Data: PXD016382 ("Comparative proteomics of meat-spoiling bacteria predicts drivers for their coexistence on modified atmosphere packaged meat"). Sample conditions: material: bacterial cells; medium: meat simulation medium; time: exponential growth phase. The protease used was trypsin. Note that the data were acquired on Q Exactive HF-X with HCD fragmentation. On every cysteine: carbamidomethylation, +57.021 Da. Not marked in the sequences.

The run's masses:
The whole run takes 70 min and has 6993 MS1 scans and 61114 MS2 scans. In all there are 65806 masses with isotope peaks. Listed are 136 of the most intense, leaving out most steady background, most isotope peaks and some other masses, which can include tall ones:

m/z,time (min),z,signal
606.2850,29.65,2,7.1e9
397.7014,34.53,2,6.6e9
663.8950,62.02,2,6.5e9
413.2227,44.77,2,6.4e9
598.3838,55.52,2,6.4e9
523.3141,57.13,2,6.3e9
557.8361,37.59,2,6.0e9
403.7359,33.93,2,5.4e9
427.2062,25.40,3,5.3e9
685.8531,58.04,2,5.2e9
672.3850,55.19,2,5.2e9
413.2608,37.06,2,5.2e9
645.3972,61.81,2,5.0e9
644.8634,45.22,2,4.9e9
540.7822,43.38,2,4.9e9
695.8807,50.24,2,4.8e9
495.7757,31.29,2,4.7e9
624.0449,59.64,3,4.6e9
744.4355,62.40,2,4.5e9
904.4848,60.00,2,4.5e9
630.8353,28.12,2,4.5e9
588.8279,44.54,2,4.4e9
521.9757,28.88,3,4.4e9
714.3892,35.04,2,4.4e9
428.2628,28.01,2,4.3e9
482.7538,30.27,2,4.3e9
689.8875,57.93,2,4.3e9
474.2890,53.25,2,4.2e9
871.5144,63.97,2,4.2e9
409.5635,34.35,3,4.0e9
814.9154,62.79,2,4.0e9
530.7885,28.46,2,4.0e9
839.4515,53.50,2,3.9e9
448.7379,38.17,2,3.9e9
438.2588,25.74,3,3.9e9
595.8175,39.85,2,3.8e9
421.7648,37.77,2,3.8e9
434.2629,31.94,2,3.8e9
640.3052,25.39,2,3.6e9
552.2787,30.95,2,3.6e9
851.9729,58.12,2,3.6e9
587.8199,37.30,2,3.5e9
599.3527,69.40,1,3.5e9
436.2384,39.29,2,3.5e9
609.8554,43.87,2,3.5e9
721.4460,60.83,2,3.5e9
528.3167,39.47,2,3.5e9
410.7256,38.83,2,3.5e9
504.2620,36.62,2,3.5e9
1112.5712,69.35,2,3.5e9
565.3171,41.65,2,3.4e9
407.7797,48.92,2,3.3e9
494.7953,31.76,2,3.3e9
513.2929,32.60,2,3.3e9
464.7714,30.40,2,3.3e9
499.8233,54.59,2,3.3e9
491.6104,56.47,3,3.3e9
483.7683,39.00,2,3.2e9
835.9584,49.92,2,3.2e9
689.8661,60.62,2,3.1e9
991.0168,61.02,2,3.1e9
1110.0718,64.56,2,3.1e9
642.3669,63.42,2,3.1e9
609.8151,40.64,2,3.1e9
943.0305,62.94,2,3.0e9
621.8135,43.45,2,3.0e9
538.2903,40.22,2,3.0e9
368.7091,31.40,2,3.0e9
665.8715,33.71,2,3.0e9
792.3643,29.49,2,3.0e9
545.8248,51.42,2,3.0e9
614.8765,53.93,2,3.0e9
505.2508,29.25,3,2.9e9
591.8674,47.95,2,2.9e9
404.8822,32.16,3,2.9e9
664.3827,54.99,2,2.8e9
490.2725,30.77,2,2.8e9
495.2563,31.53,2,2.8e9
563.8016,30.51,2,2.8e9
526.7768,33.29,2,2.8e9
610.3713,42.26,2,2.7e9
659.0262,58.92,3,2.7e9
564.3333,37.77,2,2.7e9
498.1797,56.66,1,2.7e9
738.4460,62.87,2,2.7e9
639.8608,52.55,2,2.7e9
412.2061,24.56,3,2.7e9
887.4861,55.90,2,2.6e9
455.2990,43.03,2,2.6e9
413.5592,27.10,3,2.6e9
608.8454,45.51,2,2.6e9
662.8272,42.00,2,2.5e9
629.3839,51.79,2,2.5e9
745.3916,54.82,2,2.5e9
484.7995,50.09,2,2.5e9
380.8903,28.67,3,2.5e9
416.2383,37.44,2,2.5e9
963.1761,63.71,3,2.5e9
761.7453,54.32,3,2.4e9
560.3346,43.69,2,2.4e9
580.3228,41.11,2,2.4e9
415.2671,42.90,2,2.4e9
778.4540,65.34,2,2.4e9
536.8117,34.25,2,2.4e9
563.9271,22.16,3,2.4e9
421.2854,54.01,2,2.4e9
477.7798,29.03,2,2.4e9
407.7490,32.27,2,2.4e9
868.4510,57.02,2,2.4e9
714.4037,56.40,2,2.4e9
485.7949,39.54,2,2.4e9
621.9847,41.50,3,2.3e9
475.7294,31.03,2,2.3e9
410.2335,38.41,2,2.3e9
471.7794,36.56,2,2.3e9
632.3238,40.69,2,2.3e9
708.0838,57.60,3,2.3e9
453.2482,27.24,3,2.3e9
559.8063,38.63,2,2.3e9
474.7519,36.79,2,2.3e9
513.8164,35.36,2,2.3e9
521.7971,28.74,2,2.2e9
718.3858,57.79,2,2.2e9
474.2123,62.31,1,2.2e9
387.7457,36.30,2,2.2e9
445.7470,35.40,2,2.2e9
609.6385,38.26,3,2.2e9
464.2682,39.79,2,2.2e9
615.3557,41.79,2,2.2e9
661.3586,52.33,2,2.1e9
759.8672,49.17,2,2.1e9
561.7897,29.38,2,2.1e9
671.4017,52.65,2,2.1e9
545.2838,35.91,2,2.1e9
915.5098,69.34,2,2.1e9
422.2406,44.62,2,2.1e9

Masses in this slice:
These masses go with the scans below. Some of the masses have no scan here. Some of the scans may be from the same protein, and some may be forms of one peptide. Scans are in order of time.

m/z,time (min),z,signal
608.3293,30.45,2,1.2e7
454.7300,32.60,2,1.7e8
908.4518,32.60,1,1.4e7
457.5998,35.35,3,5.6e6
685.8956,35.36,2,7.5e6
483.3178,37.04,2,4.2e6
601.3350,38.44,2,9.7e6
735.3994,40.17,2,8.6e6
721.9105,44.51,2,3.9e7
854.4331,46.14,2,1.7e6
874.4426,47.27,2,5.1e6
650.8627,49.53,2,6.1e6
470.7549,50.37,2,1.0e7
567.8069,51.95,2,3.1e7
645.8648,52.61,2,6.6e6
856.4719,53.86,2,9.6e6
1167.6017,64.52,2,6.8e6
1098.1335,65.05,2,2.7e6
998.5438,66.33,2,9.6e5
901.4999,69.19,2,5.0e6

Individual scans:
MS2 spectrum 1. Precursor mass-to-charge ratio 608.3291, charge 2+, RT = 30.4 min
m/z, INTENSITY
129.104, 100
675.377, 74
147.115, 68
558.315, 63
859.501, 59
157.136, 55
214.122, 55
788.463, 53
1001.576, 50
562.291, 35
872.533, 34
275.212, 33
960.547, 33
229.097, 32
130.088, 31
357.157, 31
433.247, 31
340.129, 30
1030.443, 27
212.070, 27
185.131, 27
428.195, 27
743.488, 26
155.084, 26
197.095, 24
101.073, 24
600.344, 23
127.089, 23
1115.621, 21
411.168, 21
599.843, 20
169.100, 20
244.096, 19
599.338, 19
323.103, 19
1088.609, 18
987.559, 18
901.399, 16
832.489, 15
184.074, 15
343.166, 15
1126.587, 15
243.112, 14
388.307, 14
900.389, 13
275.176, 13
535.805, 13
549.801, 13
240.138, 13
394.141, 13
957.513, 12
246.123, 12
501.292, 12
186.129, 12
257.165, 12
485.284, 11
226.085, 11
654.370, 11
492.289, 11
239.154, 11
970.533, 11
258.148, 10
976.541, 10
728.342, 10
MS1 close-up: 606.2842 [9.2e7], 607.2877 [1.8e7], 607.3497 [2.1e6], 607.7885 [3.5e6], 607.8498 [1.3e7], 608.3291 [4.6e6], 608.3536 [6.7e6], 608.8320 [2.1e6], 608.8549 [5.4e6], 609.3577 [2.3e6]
Proposed peptides:
1. NNQAIIESAQK - 99%
Protein: Nuclease SbcCD subunit C (CKN69_09355, A0A7Z8CXX8)
Ions assigned: {"147.115": "y(1)", "275.176": "y(2)", "433.247": "y(4)", "562.291": "y(5)", "675.377": "y(6)", "788.463": "y(7)", "859.501": "y(8)", "987.559": "y(9)", "229.097": "b(2)", "357.157": "b(3)", "428.195": "b(4)", "654.370": "b(6)", "129.104": "y(1)-H2O", "130.088": "y(1)-NH3", "257.165": "y(2)-H2O", "258.148": "y(2)-NH3", "970.533": "y(9)-NH3", "485.284": "y(9)-H2O²⁺", "212.070": "b(2)-NH3", "340.129": "b(3)-NH3", "411.168": "b(4)-NH3", "101.073": "Imm-Q"}
Probable co-eluting peptide: VNEENQLLKK/2 at m/z 607.85, with b(2) 214.122, y(2) 275.212, b(3) 343.166, y(6) 743.488, y(7) 872.533, y(8) 1001.576, y(9) 1115.621

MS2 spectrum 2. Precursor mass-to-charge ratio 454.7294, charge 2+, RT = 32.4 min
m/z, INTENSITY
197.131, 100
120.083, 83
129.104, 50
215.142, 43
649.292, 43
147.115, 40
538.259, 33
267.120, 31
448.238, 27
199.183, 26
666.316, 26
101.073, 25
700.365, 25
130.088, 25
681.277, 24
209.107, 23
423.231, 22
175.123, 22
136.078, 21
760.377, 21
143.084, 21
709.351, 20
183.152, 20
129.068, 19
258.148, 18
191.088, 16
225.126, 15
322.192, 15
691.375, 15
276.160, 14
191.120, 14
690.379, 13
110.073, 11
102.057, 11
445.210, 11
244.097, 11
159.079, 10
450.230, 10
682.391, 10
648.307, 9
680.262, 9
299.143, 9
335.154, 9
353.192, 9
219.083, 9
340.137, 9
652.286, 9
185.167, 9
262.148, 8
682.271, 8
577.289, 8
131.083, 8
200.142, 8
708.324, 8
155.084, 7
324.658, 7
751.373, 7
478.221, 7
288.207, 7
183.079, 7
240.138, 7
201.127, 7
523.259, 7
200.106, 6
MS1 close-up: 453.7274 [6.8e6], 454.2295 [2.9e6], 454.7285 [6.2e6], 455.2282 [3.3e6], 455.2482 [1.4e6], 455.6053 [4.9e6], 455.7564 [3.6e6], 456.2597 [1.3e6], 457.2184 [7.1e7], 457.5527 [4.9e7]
Proposed peptides:
1. EIQDFEK - 99%
Protein: Nuclease SbcCD subunit C (CKN69_09355, A0A7Z8CXX8)
Ions assigned: {"147.115": "y(1)", "276.160": "y(2)", "423.231": "y(3)", "538.259": "y(4)", "666.316": "y(5)", "129.104": "y(1)-H2O", "130.088": "y(1)-NH3", "258.148": "y(2)-H2O", "648.307": "y(5)-H2O", "649.292": "y(5)-NH3", "324.658": "y(5)-H2O²⁺", "225.126": "b(2)-H2O", "102.057": "a(1)", "215.142": "a(2)", "101.073": "Imm-Q", "120.083": "Imm-F"}

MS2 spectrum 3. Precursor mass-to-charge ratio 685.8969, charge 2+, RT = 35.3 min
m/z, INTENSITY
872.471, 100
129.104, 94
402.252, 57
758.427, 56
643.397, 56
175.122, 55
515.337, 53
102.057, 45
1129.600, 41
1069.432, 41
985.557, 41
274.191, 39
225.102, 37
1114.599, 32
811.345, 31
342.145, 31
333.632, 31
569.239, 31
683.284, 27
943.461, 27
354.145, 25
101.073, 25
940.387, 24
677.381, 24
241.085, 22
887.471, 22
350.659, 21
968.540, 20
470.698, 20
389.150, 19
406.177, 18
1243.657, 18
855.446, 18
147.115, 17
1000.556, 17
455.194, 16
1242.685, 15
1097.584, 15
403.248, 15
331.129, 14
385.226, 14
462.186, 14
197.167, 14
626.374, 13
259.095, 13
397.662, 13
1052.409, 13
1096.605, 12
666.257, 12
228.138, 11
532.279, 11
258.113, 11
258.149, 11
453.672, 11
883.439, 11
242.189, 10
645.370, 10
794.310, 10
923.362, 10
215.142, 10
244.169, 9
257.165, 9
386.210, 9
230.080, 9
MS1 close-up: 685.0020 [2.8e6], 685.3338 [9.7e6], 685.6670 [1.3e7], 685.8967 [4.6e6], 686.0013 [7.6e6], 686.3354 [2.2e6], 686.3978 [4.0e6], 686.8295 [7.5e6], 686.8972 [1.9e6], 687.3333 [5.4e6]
Proposed peptides:
1. KIEINQLEQQK - 90%
Protein: Nuclease SbcCD subunit C (CKN69_09355, A0A7Z8CXX8)
Ions assigned: {"147.115": "y(1)", "532.279": "y(4)", "645.370": "y(5)", "887.471": "y(7)", "1000.556": "y(8)", "1129.600": "y(9)", "1242.685": "y(10)", "242.189": "b(2)", "1096.605": "b(9)", "129.104": "y(1)-H2O", "257.165": "y(2)-H2O", "258.149": "y(2)-NH3", "385.226": "y(3)-H2O", "386.210": "y(3)-NH3", "677.381": "parent-NH3²⁺", "101.073": "Imm-Q", "102.057": "Imm-E"}
Probable co-eluting peptide: SHETNNQEELNDQLQVR/3 at m/z 685.33, with y(1) 175.122, b(2) 225.102, y(2) 274.191, b(3) 354.145, y(3) 402.252, b(4) 455.194, y(4) 515.337, b(5) 569.239, y(5) 643.397, b(6) 683.284, y(6) 758.427, b(7) 811.345, y(7) 872.471, b(8) 940.387, y(8) 985.557, b(9) 1069.432, y(9) 1114.599

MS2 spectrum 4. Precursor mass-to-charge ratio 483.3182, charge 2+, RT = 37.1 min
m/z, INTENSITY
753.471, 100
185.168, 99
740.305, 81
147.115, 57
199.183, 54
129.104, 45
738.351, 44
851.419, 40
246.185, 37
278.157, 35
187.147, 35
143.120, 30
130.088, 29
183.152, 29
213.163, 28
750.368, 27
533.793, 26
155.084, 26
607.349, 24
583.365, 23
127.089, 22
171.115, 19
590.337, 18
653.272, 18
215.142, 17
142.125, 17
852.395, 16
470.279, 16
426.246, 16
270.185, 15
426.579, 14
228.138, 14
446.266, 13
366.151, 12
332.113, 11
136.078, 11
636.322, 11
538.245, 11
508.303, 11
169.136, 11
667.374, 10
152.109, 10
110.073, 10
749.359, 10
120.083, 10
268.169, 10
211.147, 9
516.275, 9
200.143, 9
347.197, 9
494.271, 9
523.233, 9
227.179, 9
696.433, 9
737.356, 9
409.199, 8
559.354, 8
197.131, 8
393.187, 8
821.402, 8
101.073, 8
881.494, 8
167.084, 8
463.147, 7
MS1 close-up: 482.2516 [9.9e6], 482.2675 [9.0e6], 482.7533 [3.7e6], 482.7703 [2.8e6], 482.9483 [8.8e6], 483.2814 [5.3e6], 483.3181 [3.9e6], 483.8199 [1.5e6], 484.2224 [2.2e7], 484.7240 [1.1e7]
Proposed peptides:
1. LVGIISHVK - 99%
Protein: Nuclease SbcCD subunit C (CKN69_09355, A0A7Z8CXX8)
Ions assigned: {"147.115": "y(1)", "246.185": "y(2)", "470.279": "y(4)", "583.365": "y(5)", "753.471": "y(7)", "213.163": "b(2)", "270.185": "b(3)", "129.104": "y(1)-H2O", "130.088": "y(1)-NH3", "185.168": "a(2)", "110.073": "Imm-H"}
Probable co-eluting peptide: GGLSDEMMK/2 at m/z 484.22, with b(3) 228.138, y(2) 278.157, y(3) 409.199, y(4) 538.245, y(5) 653.272, y(6) 740.305

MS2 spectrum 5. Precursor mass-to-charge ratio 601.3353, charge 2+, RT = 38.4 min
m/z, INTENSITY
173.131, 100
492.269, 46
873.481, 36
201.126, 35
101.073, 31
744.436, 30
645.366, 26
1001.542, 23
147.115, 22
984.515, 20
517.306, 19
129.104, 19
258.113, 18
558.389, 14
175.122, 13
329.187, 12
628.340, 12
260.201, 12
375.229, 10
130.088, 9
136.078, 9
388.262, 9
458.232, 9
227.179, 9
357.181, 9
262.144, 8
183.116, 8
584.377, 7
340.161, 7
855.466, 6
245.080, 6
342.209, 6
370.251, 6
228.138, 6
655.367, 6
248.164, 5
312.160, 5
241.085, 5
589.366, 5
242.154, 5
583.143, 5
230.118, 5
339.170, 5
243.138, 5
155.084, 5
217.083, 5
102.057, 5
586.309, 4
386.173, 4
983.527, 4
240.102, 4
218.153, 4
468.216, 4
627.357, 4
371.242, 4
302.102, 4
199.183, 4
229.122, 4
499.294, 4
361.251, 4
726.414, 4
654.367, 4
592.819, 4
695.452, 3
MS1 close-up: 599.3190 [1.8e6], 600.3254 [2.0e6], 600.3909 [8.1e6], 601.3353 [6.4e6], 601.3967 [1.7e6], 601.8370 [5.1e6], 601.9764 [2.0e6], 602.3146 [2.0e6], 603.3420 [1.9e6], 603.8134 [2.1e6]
Proposed peptides:
1. SLQEVQEQLK - 99%
Protein: Nuclease SbcCD subunit C (CKN69_09355, A0A7Z8CXX8)
Ions assigned: {"147.115": "y(1)", "260.201": "y(2)", "388.262": "y(3)", "517.306": "y(4)", "645.366": "y(5)", "744.436": "y(6)", "873.481": "y(7)", "1001.542": "y(8)", "201.126": "b(2)", "329.187": "b(3)", "458.232": "b(4)", "129.104": "y(1)-H2O", "130.088": "y(1)-NH3", "370.251": "y(3)-H2O", "499.294": "y(4)-H2O", "627.357": "y(5)-H2O", "628.340": "y(5)-NH3", "855.466": "y(7)-H2O", "983.527": "y(8)-H2O", "984.515": "y(8)-NH3", "492.269": "y(8)-H2O²⁺", "183.116": "b(2)-H2O", "312.160": "b(3)-NH3", "173.131": "a(2)", "592.819": "parent-NH3²⁺", "228.138": "int. VQ", "229.122": "int. EV", "230.118": "int. QE-CO", "240.102": "int. QE-H2O", "242.154": "int. LQ", "258.113": "int. QE", "339.170": "int. QEV-H2O", "357.181": "int. QEV", "386.173": "int. QEQ", "101.073": "Imm-Q", "102.057": "Imm-E"}

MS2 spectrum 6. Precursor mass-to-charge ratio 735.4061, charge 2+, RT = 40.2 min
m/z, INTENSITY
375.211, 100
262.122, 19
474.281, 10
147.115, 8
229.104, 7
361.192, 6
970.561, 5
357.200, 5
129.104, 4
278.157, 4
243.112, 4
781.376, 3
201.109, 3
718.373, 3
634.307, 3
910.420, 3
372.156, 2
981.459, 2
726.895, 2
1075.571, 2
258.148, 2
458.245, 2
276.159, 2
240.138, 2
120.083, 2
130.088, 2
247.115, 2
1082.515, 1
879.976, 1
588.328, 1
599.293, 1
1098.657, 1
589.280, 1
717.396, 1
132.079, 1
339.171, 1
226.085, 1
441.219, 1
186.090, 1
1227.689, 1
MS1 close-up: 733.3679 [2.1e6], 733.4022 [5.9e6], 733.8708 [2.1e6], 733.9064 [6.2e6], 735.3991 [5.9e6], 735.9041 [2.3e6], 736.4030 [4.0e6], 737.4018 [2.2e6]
Proposed peptides:
1. NQEKPELELIEK - 90%
Protein: Nuclease SbcCD subunit C (CKN69_09355, A0A7Z8CXX8)
Ions assigned: {"147.115": "y(1)", "276.159": "y(2)", "970.561": "y(8)", "1098.657": "y(9)", "243.112": "b(2)", "372.156": "b(3)", "129.104": "y(1)-H2O", "130.088": "y(1)-NH3", "258.148": "y(2)-H2O", "226.085": "b(2)-NH3", "726.895": "parent-NH3²⁺"}

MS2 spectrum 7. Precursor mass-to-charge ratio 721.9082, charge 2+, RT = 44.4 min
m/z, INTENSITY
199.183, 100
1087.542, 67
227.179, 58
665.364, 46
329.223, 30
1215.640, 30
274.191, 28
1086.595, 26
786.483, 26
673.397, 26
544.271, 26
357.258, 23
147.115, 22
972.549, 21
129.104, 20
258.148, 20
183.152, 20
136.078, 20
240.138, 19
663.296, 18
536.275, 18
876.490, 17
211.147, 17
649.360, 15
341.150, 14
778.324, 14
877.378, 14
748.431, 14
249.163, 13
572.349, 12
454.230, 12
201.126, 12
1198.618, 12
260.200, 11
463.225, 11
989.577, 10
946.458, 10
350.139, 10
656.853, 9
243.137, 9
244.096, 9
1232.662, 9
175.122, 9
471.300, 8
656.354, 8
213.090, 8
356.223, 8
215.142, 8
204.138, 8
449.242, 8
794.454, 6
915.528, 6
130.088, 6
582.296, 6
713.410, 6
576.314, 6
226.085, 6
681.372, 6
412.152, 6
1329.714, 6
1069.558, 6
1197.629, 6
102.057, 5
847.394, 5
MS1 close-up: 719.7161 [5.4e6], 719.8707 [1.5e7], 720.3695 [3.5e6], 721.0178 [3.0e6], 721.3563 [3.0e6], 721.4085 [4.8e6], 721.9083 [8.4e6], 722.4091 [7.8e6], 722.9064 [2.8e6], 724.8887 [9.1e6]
Proposed peptides:
1. IPDQLQVISSGTGK - 99%
Protein: Nuclease SbcCD subunit C (CKN69_09355, A0A7Z8CXX8)
Ions assigned: {"147.115": "y(1)", "204.138": "y(2)", "449.242": "y(5)", "536.275": "y(6)", "649.360": "y(7)", "748.431": "y(8)", "876.490": "y(9)", "989.577": "y(10)", "1232.662": "y(12)", "1329.714": "y(13)", "665.364": "y(13)²⁺", "211.147": "b(2)", "794.454": "b(7)", "129.104": "y(1)-H2O", "130.088": "y(1)-NH3", "972.549": "y(10)-NH3", "1215.640": "y(12)-NH3", "656.354": "y(13)-H2O²⁺", "656.853": "y(13)-NH3²⁺", "183.152": "a(2)", "341.150": "int. PDQ", "582.296": "int. PDQLQ"}
Probable co-eluting peptide: LLENGELTTNPIK/2 at m/z 721.40, with b(2) 227.179, y(2) 260.200, b(3) 356.223, y(4) 471.300, y(5) 572.349, y(6) 673.397, y(7) 786.483, y(8) 915.528, y(10) 1086.595

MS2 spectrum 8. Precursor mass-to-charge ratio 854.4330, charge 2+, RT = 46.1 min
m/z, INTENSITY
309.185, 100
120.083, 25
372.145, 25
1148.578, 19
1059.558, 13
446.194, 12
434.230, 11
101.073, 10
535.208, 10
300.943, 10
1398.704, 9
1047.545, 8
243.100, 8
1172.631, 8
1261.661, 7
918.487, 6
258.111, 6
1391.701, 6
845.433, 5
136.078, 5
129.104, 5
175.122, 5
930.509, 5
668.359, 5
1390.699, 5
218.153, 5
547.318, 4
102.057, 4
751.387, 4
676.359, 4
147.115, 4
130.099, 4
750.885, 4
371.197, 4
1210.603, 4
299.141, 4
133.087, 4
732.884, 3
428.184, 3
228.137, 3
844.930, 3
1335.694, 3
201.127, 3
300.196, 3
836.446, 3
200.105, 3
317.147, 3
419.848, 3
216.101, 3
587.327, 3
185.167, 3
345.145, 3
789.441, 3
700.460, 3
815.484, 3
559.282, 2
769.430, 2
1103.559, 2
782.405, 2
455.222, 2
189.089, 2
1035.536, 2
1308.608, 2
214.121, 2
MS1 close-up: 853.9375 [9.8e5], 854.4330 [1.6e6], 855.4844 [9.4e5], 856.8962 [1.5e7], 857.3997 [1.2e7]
Proposed peptides:
1. TSQELTEELEISEAK at M+1 - 99%
Protein: Nuclease SbcCD subunit C (CKN69_09355, A0A7Z8CXX8)
Ions assigned: {"147.115": "y(1)", "218.153": "y(2)", "434.230": "y(4)", "547.318": "y(5)", "676.359": "y(6)", "789.441": "y(7)", "918.487": "y(8)", "1047.545": "y(9)", "1148.578": "y(10)", "1261.661": "y(11)", "1390.699": "y(12)", "189.089": "b(2)", "317.147": "b(3)", "446.194": "b(4)", "559.282": "b(5)", "129.104": "y(1)-H2O", "201.127": "y(2)-NH3", "750.885": "y(13)-H2O²⁺", "751.387": "y(13)-NH3²⁺", "299.141": "b(3)-H2O", "428.184": "b(4)-H2O", "844.930": "parent-H2O²⁺", "845.433": "parent-NH3²⁺", "345.145": "int. SQE", "371.197": "int. QEL", "101.073": "Imm-Q", "102.057": "Imm-E", "1391.701": "y(12) isotope"}

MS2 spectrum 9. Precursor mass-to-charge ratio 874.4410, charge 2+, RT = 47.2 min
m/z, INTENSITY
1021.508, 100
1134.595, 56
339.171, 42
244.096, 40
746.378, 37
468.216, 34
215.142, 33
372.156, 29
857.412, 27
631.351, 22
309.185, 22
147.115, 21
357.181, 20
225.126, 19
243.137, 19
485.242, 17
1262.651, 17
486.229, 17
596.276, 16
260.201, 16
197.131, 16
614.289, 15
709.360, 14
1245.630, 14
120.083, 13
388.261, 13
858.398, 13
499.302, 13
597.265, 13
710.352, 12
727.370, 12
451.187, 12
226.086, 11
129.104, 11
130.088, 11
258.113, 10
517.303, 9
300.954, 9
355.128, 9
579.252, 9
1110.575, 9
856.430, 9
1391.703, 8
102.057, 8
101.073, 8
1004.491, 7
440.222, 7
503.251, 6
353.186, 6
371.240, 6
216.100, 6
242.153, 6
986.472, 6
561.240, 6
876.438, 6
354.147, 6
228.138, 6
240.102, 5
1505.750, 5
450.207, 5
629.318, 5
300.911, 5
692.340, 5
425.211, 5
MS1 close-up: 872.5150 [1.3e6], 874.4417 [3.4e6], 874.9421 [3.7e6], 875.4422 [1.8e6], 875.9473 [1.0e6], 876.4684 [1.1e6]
Proposed peptides:
1. ELNEQLFQDNEQLK - 99%
Protein: Nuclease SbcCD subunit C (CKN69_09355, A0A7Z8CXX8)
Ions assigned: {"147.115": "y(1)", "260.201": "y(2)", "388.261": "y(3)", "517.303": "y(4)", "631.351": "y(5)", "746.378": "y(6)", "1021.508": "y(8)", "1134.595": "y(9)", "1262.651": "y(10)", "1391.703": "y(11)", "1505.750": "y(12)", "243.137": "b(2)", "357.181": "b(3)", "486.229": "b(4)", "614.289": "b(5)", "727.370": "b(6)", "129.104": "y(1)-H2O", "130.088": "y(1)-NH3", "1004.491": "y(8)-NH3", "1245.630": "y(10)-NH3", "225.126": "b(2)-H2O", "339.171": "b(3)-H2O", "468.216": "b(4)-H2O", "596.276": "b(5)-H2O", "597.265": "b(5)-NH3", "709.360": "b(6)-H2O", "710.352": "b(6)-NH3", "856.430": "b(7)-H2O", "857.412": "b(7)-NH3", "102.057": "a(1)", "215.142": "a(2)", "216.100": "int. NE-CO", "226.086": "int. NE-H2O", "228.138": "int. LN", "240.102": "int. EQ-H2O", "242.153": "int. QL", "244.096": "int. NE", "258.113": "int. EQ", "354.147": "int. NEQ-H2O", "372.156": "int. NEQ", "485.242": "int. LNEQ", "101.073": "Imm-Q", "120.083": "Imm-F"}

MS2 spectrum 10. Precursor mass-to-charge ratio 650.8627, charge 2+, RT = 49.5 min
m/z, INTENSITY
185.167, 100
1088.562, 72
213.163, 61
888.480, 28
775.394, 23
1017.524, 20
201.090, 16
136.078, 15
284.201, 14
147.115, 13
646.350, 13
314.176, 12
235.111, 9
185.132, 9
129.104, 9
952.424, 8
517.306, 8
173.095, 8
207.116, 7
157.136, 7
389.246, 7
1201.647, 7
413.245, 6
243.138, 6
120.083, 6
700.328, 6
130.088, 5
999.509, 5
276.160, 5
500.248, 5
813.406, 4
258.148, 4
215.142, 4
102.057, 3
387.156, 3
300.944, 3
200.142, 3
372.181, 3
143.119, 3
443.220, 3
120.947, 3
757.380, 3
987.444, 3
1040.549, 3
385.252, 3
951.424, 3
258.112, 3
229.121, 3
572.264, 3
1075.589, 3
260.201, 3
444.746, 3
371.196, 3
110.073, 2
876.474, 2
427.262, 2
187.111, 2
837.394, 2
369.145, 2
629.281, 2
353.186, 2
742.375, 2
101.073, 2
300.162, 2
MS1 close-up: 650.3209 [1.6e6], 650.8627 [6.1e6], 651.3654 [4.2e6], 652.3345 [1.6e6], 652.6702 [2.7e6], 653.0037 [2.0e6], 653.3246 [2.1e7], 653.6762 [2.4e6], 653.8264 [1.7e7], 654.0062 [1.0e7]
Proposed peptides:
1. VLAELEEQLEK - 99%
Protein: Nuclease SbcCD subunit C (CKN69_09355, A0A7Z8CXX8)
Ions assigned: {"147.115": "y(1)", "276.160": "y(2)", "389.246": "y(3)", "517.306": "y(4)", "646.350": "y(5)", "775.394": "y(6)", "888.480": "y(7)", "444.746": "y(7)²⁺", "1017.524": "y(8)", "1088.562": "y(9)", "1201.647": "y(10)", "213.163": "b(2)", "284.201": "b(3)", "413.245": "b(4)", "129.104": "y(1)-H2O", "130.088": "y(1)-NH3", "258.148": "y(2)-H2O", "757.380": "y(6)-H2O", "999.509": "y(8)-H2O", "185.167": "a(2)", "385.252": "a(4)", "157.136": "int. LA-CO", "173.095": "int. AE-CO", "185.132": "int. LA", "201.090": "int. AE", "215.142": "int. EL-CO", "243.138": "int. EL", "258.112": "int. EQ", "314.176": "int. LAE", "353.186": "int. EQL-H2O", "369.145": "int. EEQ-H2O", "371.196": "int. EQL", "372.181": "int. ELE", "387.156": "int. EEQ", "427.262": "int. LAEL", "443.220": "int. AELE", "101.073": "Imm-Q", "102.057": "Imm-E"}

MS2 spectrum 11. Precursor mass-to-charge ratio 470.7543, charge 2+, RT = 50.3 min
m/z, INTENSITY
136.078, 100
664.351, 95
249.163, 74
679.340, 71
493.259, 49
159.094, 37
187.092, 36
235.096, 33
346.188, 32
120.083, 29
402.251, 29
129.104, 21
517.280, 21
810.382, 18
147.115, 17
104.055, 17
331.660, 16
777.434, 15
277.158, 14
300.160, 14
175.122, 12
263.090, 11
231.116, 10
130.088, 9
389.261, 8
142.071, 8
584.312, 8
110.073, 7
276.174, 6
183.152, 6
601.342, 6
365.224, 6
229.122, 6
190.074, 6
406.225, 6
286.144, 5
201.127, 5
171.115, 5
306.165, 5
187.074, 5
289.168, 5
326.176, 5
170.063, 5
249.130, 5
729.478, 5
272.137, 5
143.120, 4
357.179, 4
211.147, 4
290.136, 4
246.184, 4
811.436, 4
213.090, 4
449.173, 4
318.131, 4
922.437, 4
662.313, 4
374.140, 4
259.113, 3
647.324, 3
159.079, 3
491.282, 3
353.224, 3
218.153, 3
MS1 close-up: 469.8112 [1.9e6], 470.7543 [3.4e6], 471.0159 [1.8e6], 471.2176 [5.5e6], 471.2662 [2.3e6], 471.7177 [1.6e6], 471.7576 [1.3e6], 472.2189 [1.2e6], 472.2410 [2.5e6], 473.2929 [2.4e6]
Proposed peptides:
1. YLFDLNR - 99%
Protein: Nuclease SbcCD subunit C (CKN69_09355, A0A7Z8CXX8)
Ions assigned: {"175.122": "y(1)", "289.168": "y(2)", "402.251": "y(3)", "517.280": "y(4)", "664.351": "y(5)", "777.434": "y(6)", "277.158": "b(2)", "272.137": "y(2)-NH3", "647.324": "y(5)-NH3", "249.163": "a(2)", "201.127": "int. DL-CO", "229.122": "int. DL", "120.083": "Imm-F", "136.078": "Imm-Y"}

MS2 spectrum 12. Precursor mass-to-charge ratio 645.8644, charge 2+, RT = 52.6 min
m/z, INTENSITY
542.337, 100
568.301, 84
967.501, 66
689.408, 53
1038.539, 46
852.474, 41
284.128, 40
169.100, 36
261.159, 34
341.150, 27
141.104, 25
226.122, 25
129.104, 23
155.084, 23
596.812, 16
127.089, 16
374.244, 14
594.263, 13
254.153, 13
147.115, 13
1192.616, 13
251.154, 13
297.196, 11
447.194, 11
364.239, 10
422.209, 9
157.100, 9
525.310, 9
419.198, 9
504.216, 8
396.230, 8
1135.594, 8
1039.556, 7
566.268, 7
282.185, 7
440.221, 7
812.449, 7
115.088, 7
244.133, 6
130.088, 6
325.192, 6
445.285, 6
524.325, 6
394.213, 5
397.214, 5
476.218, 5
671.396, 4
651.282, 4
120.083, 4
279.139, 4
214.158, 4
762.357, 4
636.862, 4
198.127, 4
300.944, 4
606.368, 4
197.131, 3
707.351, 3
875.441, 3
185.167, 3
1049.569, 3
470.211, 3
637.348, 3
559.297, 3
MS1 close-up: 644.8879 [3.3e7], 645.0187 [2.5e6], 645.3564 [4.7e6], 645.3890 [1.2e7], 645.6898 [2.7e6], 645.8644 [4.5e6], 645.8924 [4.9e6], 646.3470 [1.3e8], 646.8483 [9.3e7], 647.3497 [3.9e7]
Proposed peptides: unassigned

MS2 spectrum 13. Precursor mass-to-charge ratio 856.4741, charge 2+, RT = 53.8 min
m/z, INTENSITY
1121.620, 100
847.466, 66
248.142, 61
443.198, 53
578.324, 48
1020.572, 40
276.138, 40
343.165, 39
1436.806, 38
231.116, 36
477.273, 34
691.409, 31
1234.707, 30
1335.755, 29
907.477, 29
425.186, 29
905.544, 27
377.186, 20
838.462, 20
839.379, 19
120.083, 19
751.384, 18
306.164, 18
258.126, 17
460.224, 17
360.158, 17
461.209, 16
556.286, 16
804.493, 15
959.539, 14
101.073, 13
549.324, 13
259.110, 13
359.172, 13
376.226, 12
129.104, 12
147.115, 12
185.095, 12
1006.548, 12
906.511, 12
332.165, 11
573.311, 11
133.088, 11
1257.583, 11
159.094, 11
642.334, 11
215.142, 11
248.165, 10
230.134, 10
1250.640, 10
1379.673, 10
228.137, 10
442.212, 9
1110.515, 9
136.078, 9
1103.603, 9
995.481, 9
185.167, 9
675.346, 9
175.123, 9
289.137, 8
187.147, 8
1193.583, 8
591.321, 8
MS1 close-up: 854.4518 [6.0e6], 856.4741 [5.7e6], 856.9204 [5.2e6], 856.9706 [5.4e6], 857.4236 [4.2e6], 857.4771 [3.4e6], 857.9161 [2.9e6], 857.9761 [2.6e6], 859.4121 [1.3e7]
Proposed peptides:
1. QFTTLTDTLLTTQTK - 99%
Protein: Nuclease SbcCD subunit C (CKN69_09355, A0A7Z8CXX8)
Ions assigned: {"147.115": "y(1)", "248.165": "y(2)", "376.226": "y(3)", "477.273": "y(4)", "578.324": "y(5)", "691.409": "y(6)", "804.493": "y(7)", "905.544": "y(8)", "1020.572": "y(9)", "1121.620": "y(10)", "1234.707": "y(11)", "1335.755": "y(12)", "1436.806": "y(13)", "276.138": "b(2)", "377.186": "b(3)", "591.321": "b(5)", "129.104": "y(1)-H2O", "1103.603": "y(10)-H2O", "258.126": "b(2)-H2O", "259.110": "b(2)-NH3", "360.158": "b(3)-NH3", "460.224": "b(4)-H2O", "461.209": "b(4)-NH3", "573.311": "b(5)-H2O", "675.346": "b(6)-NH3", "101.073": "a(1)", "248.142": "a(2)", "847.466": "parent-H2O²⁺", "187.147": "int. TL-CO", "215.142": "int. TL", "120.083": "Imm-F"}

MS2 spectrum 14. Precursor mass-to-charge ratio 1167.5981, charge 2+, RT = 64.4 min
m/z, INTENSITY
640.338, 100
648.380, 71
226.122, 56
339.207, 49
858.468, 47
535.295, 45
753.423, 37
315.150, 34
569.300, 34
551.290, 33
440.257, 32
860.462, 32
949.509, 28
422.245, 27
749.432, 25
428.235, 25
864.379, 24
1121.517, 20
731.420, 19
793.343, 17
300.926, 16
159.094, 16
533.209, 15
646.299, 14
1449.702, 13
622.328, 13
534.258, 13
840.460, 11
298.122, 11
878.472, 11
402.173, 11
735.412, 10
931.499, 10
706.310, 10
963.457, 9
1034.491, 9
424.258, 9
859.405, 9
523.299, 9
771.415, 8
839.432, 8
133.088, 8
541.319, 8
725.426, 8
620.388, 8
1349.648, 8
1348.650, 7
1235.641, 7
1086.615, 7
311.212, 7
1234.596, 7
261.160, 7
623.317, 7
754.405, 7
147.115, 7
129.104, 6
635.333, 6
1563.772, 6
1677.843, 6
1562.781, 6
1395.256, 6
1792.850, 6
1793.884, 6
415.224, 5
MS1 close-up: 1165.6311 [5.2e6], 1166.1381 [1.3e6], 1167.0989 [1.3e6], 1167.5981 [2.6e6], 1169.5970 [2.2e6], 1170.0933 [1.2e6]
Proposed peptides:
1. WQLLTEITNLSAVASGDGDQSK at M+1 - 99%
Protein: Nuclease SbcCD subunit C (CKN69_09355, A0A7Z8CXX8)
Ions assigned: {"147.115": "y(1)", "534.258": "y(5)", "706.310": "y(7)", "793.343": "y(8)", "864.379": "y(9)", "963.457": "y(10)", "1034.491": "y(11)", "1121.517": "y(12)", "1234.596": "y(13)", "1348.650": "y(14)", "1449.702": "y(15)", "1562.781": "y(16)", "315.150": "b(2)", "428.235": "b(3)", "541.319": "b(4)", "771.415": "b(6)", "129.104": "y(1)-H2O", "298.122": "b(2)-NH3", "159.094": "Imm-W", "1349.648": "y(14) isotope", "1563.772": "y(16) isotope"}

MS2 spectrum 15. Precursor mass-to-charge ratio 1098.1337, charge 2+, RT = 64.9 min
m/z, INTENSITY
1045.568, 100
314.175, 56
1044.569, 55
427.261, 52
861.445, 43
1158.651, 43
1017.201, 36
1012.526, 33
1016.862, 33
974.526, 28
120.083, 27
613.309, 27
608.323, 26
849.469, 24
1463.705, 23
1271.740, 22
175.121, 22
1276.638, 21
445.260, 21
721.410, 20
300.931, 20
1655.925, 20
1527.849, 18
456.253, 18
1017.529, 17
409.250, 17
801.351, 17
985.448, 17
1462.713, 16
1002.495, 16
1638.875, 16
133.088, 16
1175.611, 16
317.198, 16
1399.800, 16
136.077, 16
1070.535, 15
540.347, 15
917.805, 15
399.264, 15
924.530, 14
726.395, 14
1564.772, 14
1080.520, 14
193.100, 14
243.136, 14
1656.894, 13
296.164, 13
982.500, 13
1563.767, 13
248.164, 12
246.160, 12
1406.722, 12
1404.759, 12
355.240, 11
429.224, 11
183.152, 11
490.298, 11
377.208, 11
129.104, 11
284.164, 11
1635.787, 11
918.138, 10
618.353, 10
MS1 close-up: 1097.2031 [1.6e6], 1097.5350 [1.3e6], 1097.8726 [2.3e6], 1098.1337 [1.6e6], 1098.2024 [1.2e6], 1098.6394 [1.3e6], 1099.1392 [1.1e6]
Proposed peptides:
1. ELALIQQQLLAINEQLETK - 99%
Protein: Nuclease SbcCD subunit C (CKN69_09355, A0A7Z8CXX8)
Ions assigned: {"248.164": "y(2)", "377.208": "y(3)", "490.298": "y(4)", "618.353": "y(5)", "861.445": "y(7)", "974.526": "y(8)", "1045.568": "y(9)", "1158.651": "y(10)", "1271.740": "y(11)", "1399.800": "y(12)", "1527.849": "y(13)", "1655.925": "y(14)", "243.136": "b(2)", "314.175": "b(3)", "427.261": "b(4)", "540.347": "b(5)", "924.530": "b(8)", "129.104": "y(1)-H2O", "296.164": "b(3)-H2O", "409.250": "b(4)-H2O", "399.264": "a(4)", "355.240": "int. LIQ"}

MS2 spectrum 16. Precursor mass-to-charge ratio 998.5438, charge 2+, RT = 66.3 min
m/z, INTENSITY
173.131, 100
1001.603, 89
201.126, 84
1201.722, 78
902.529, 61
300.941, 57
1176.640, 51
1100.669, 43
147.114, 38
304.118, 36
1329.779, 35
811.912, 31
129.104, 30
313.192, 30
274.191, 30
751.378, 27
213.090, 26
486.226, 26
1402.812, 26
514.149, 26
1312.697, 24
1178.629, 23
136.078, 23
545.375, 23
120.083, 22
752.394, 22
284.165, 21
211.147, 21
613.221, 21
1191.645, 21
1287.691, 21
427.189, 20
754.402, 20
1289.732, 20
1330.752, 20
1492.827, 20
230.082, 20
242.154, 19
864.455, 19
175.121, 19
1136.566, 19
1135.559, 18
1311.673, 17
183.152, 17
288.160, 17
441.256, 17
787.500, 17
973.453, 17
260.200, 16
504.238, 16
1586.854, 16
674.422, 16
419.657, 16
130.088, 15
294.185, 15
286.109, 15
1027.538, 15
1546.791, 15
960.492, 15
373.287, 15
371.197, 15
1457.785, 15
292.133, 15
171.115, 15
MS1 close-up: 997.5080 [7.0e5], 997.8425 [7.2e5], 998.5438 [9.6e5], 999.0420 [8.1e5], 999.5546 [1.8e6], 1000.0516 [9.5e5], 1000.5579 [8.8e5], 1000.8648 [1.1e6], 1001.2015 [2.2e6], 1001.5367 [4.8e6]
Proposed peptides:
1. SISTDYQTVVDIETALIK - 99%
Protein: Nuclease SbcCD subunit C (CKN69_09355, A0A7Z8CXX8)
Ions assigned: {"147.114": "y(1)", "260.200": "y(2)", "373.287": "y(3)", "545.375": "y(5)", "674.422": "y(6)", "787.500": "y(7)", "902.529": "y(8)", "1001.603": "y(9)", "1100.669": "y(10)", "1201.722": "y(11)", "1329.779": "y(12)", "1492.827": "y(13)", "201.126": "b(2)", "288.160": "b(3)", "504.238": "b(5)", "129.104": "y(1)-H2O", "130.088": "y(1)-NH3", "371.197": "b(4)-H2O", "486.226": "b(5)-H2O", "173.131": "a(2)", "286.109": "int. STD-H2O", "292.133": "int. YQ", "304.118": "int. STD", "136.078": "Imm-Y"}

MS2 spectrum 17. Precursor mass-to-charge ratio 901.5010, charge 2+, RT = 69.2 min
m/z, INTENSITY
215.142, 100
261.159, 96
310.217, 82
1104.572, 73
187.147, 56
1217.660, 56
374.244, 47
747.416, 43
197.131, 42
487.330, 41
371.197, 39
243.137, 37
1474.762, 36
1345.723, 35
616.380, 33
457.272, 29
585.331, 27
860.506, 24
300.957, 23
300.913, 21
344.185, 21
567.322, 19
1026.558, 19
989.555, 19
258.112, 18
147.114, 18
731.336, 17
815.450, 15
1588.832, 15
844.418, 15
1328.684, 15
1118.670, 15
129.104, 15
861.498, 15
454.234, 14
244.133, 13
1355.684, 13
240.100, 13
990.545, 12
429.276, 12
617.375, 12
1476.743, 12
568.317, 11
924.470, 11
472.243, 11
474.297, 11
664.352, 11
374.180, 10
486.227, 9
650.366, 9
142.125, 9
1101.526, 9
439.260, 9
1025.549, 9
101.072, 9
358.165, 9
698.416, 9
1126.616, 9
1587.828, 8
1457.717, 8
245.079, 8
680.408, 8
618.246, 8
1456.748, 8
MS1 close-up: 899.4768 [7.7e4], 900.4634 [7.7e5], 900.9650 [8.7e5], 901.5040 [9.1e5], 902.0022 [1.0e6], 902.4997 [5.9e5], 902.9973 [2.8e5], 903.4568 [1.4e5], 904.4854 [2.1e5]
Proposed peptides:
1. ITIEQLDELMELINK - 99%
Protein: Nuclease SbcCD subunit C (CKN69_09355, A0A7Z8CXX8)
Ions assigned: {"147.114": "y(1)", "261.159": "y(2)", "374.244": "y(3)", "487.330": "y(4)", "616.380": "y(5)", "747.416": "y(6)", "860.506": "y(7)", "989.555": "y(8)", "1104.572": "y(9)", "1217.660": "y(10)", "1345.723": "y(11)", "1474.762": "y(12)", "215.142": "b(2)", "457.272": "b(4)", "585.331": "b(5)", "698.416": "b(6)", "129.104": "y(1)-H2O", "244.133": "y(2)-NH3", "1328.684": "y(11)-NH3", "664.352": "y(11)-H2O²⁺", "1456.748": "y(12)-H2O", "197.131": "b(2)-H2O", "310.217": "b(3)-H2O", "439.260": "b(4)-H2O", "567.322": "b(5)-H2O", "680.408": "b(6)-H2O", "924.470": "b(8)-H2O", "187.147": "a(2)", "429.276": "a(4)", "240.100": "int. EQ-H2O", "243.137": "int. IE", "245.079": "int. DE", "258.112": "int. EQ", "344.185": "int. TIE", "358.165": "int. LDE", "371.197": "int. IEQ", "374.180": "int. ELM", "472.243": "int. TIEQ", "486.227": "int. EQLD", "101.072": "Imm-Q"}

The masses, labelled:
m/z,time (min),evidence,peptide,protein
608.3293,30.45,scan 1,NNQAIIESAQK,Nuclease SbcCD subunit C (A0A7Z8CXX8)
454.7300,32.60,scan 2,EIQDFEK,Nuclease SbcCD subunit C (A0A7Z8CXX8)
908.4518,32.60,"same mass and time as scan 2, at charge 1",EIQDFEK,Nuclease SbcCD subunit C (A0A7Z8CXX8)
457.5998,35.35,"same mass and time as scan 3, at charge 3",KIEINQLEQQK,Nuclease SbcCD subunit C (A0A7Z8CXX8)
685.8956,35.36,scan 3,KIEINQLEQQK,Nuclease SbcCD subunit C (A0A7Z8CXX8)
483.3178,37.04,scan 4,LVGIISHVK,Nuclease SbcCD subunit C (A0A7Z8CXX8)
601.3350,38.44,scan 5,SLQEVQEQLK,Nuclease SbcCD subunit C (A0A7Z8CXX8)
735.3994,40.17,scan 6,NQEKPELELIEK,Nuclease SbcCD subunit C (A0A7Z8CXX8)
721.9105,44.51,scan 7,IPDQLQVISSGTGK,Nuclease SbcCD subunit C (A0A7Z8CXX8)
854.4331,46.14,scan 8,TSQELTEELEISEAK at M+1,Nuclease SbcCD subunit C (A0A7Z8CXX8)
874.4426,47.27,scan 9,ELNEQLFQDNEQLK,Nuclease SbcCD subunit C (A0A7Z8CXX8)
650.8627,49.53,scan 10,VLAELEEQLEK,Nuclease SbcCD subunit C (A0A7Z8CXX8)
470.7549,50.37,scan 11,YLFDLNR,Nuclease SbcCD subunit C (A0A7Z8CXX8)
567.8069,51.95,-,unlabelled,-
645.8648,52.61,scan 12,unlabelled,-
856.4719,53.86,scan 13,QFTTLTDTLLTTQTK,Nuclease SbcCD subunit C (A0A7Z8CXX8)
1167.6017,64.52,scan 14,WQLLTEITNLSAVASGDGDQSK at M+1,Nuclease SbcCD subunit C (A0A7Z8CXX8)
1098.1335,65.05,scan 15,ELALIQQQLLAINEQLETK,Nuclease SbcCD subunit C (A0A7Z8CXX8)
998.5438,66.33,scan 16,SISTDYQTVVDIETALIK,Nuclease SbcCD subunit C (A0A7Z8CXX8)
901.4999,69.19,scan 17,ITIEQLDELMELINK,Nuclease SbcCD subunit C (A0A7Z8CXX8)

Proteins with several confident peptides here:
- Scans 1, 2, 3, 4, 5, 6, 7, 8, 9, 10, 11, 13, 14, 15, 16 and 17: 16 peptides of Nuclease SbcCD subunit C (CKN69_09355, A0A7Z8CXX8). These scans cover residues 375-400, 486-499, 543-557, 605-623, 636-650, 678-695, 780-786, 794-826, 840-850, 859-880, 911-917, 1008-1016 and 1022-1035 of its 1044 residues.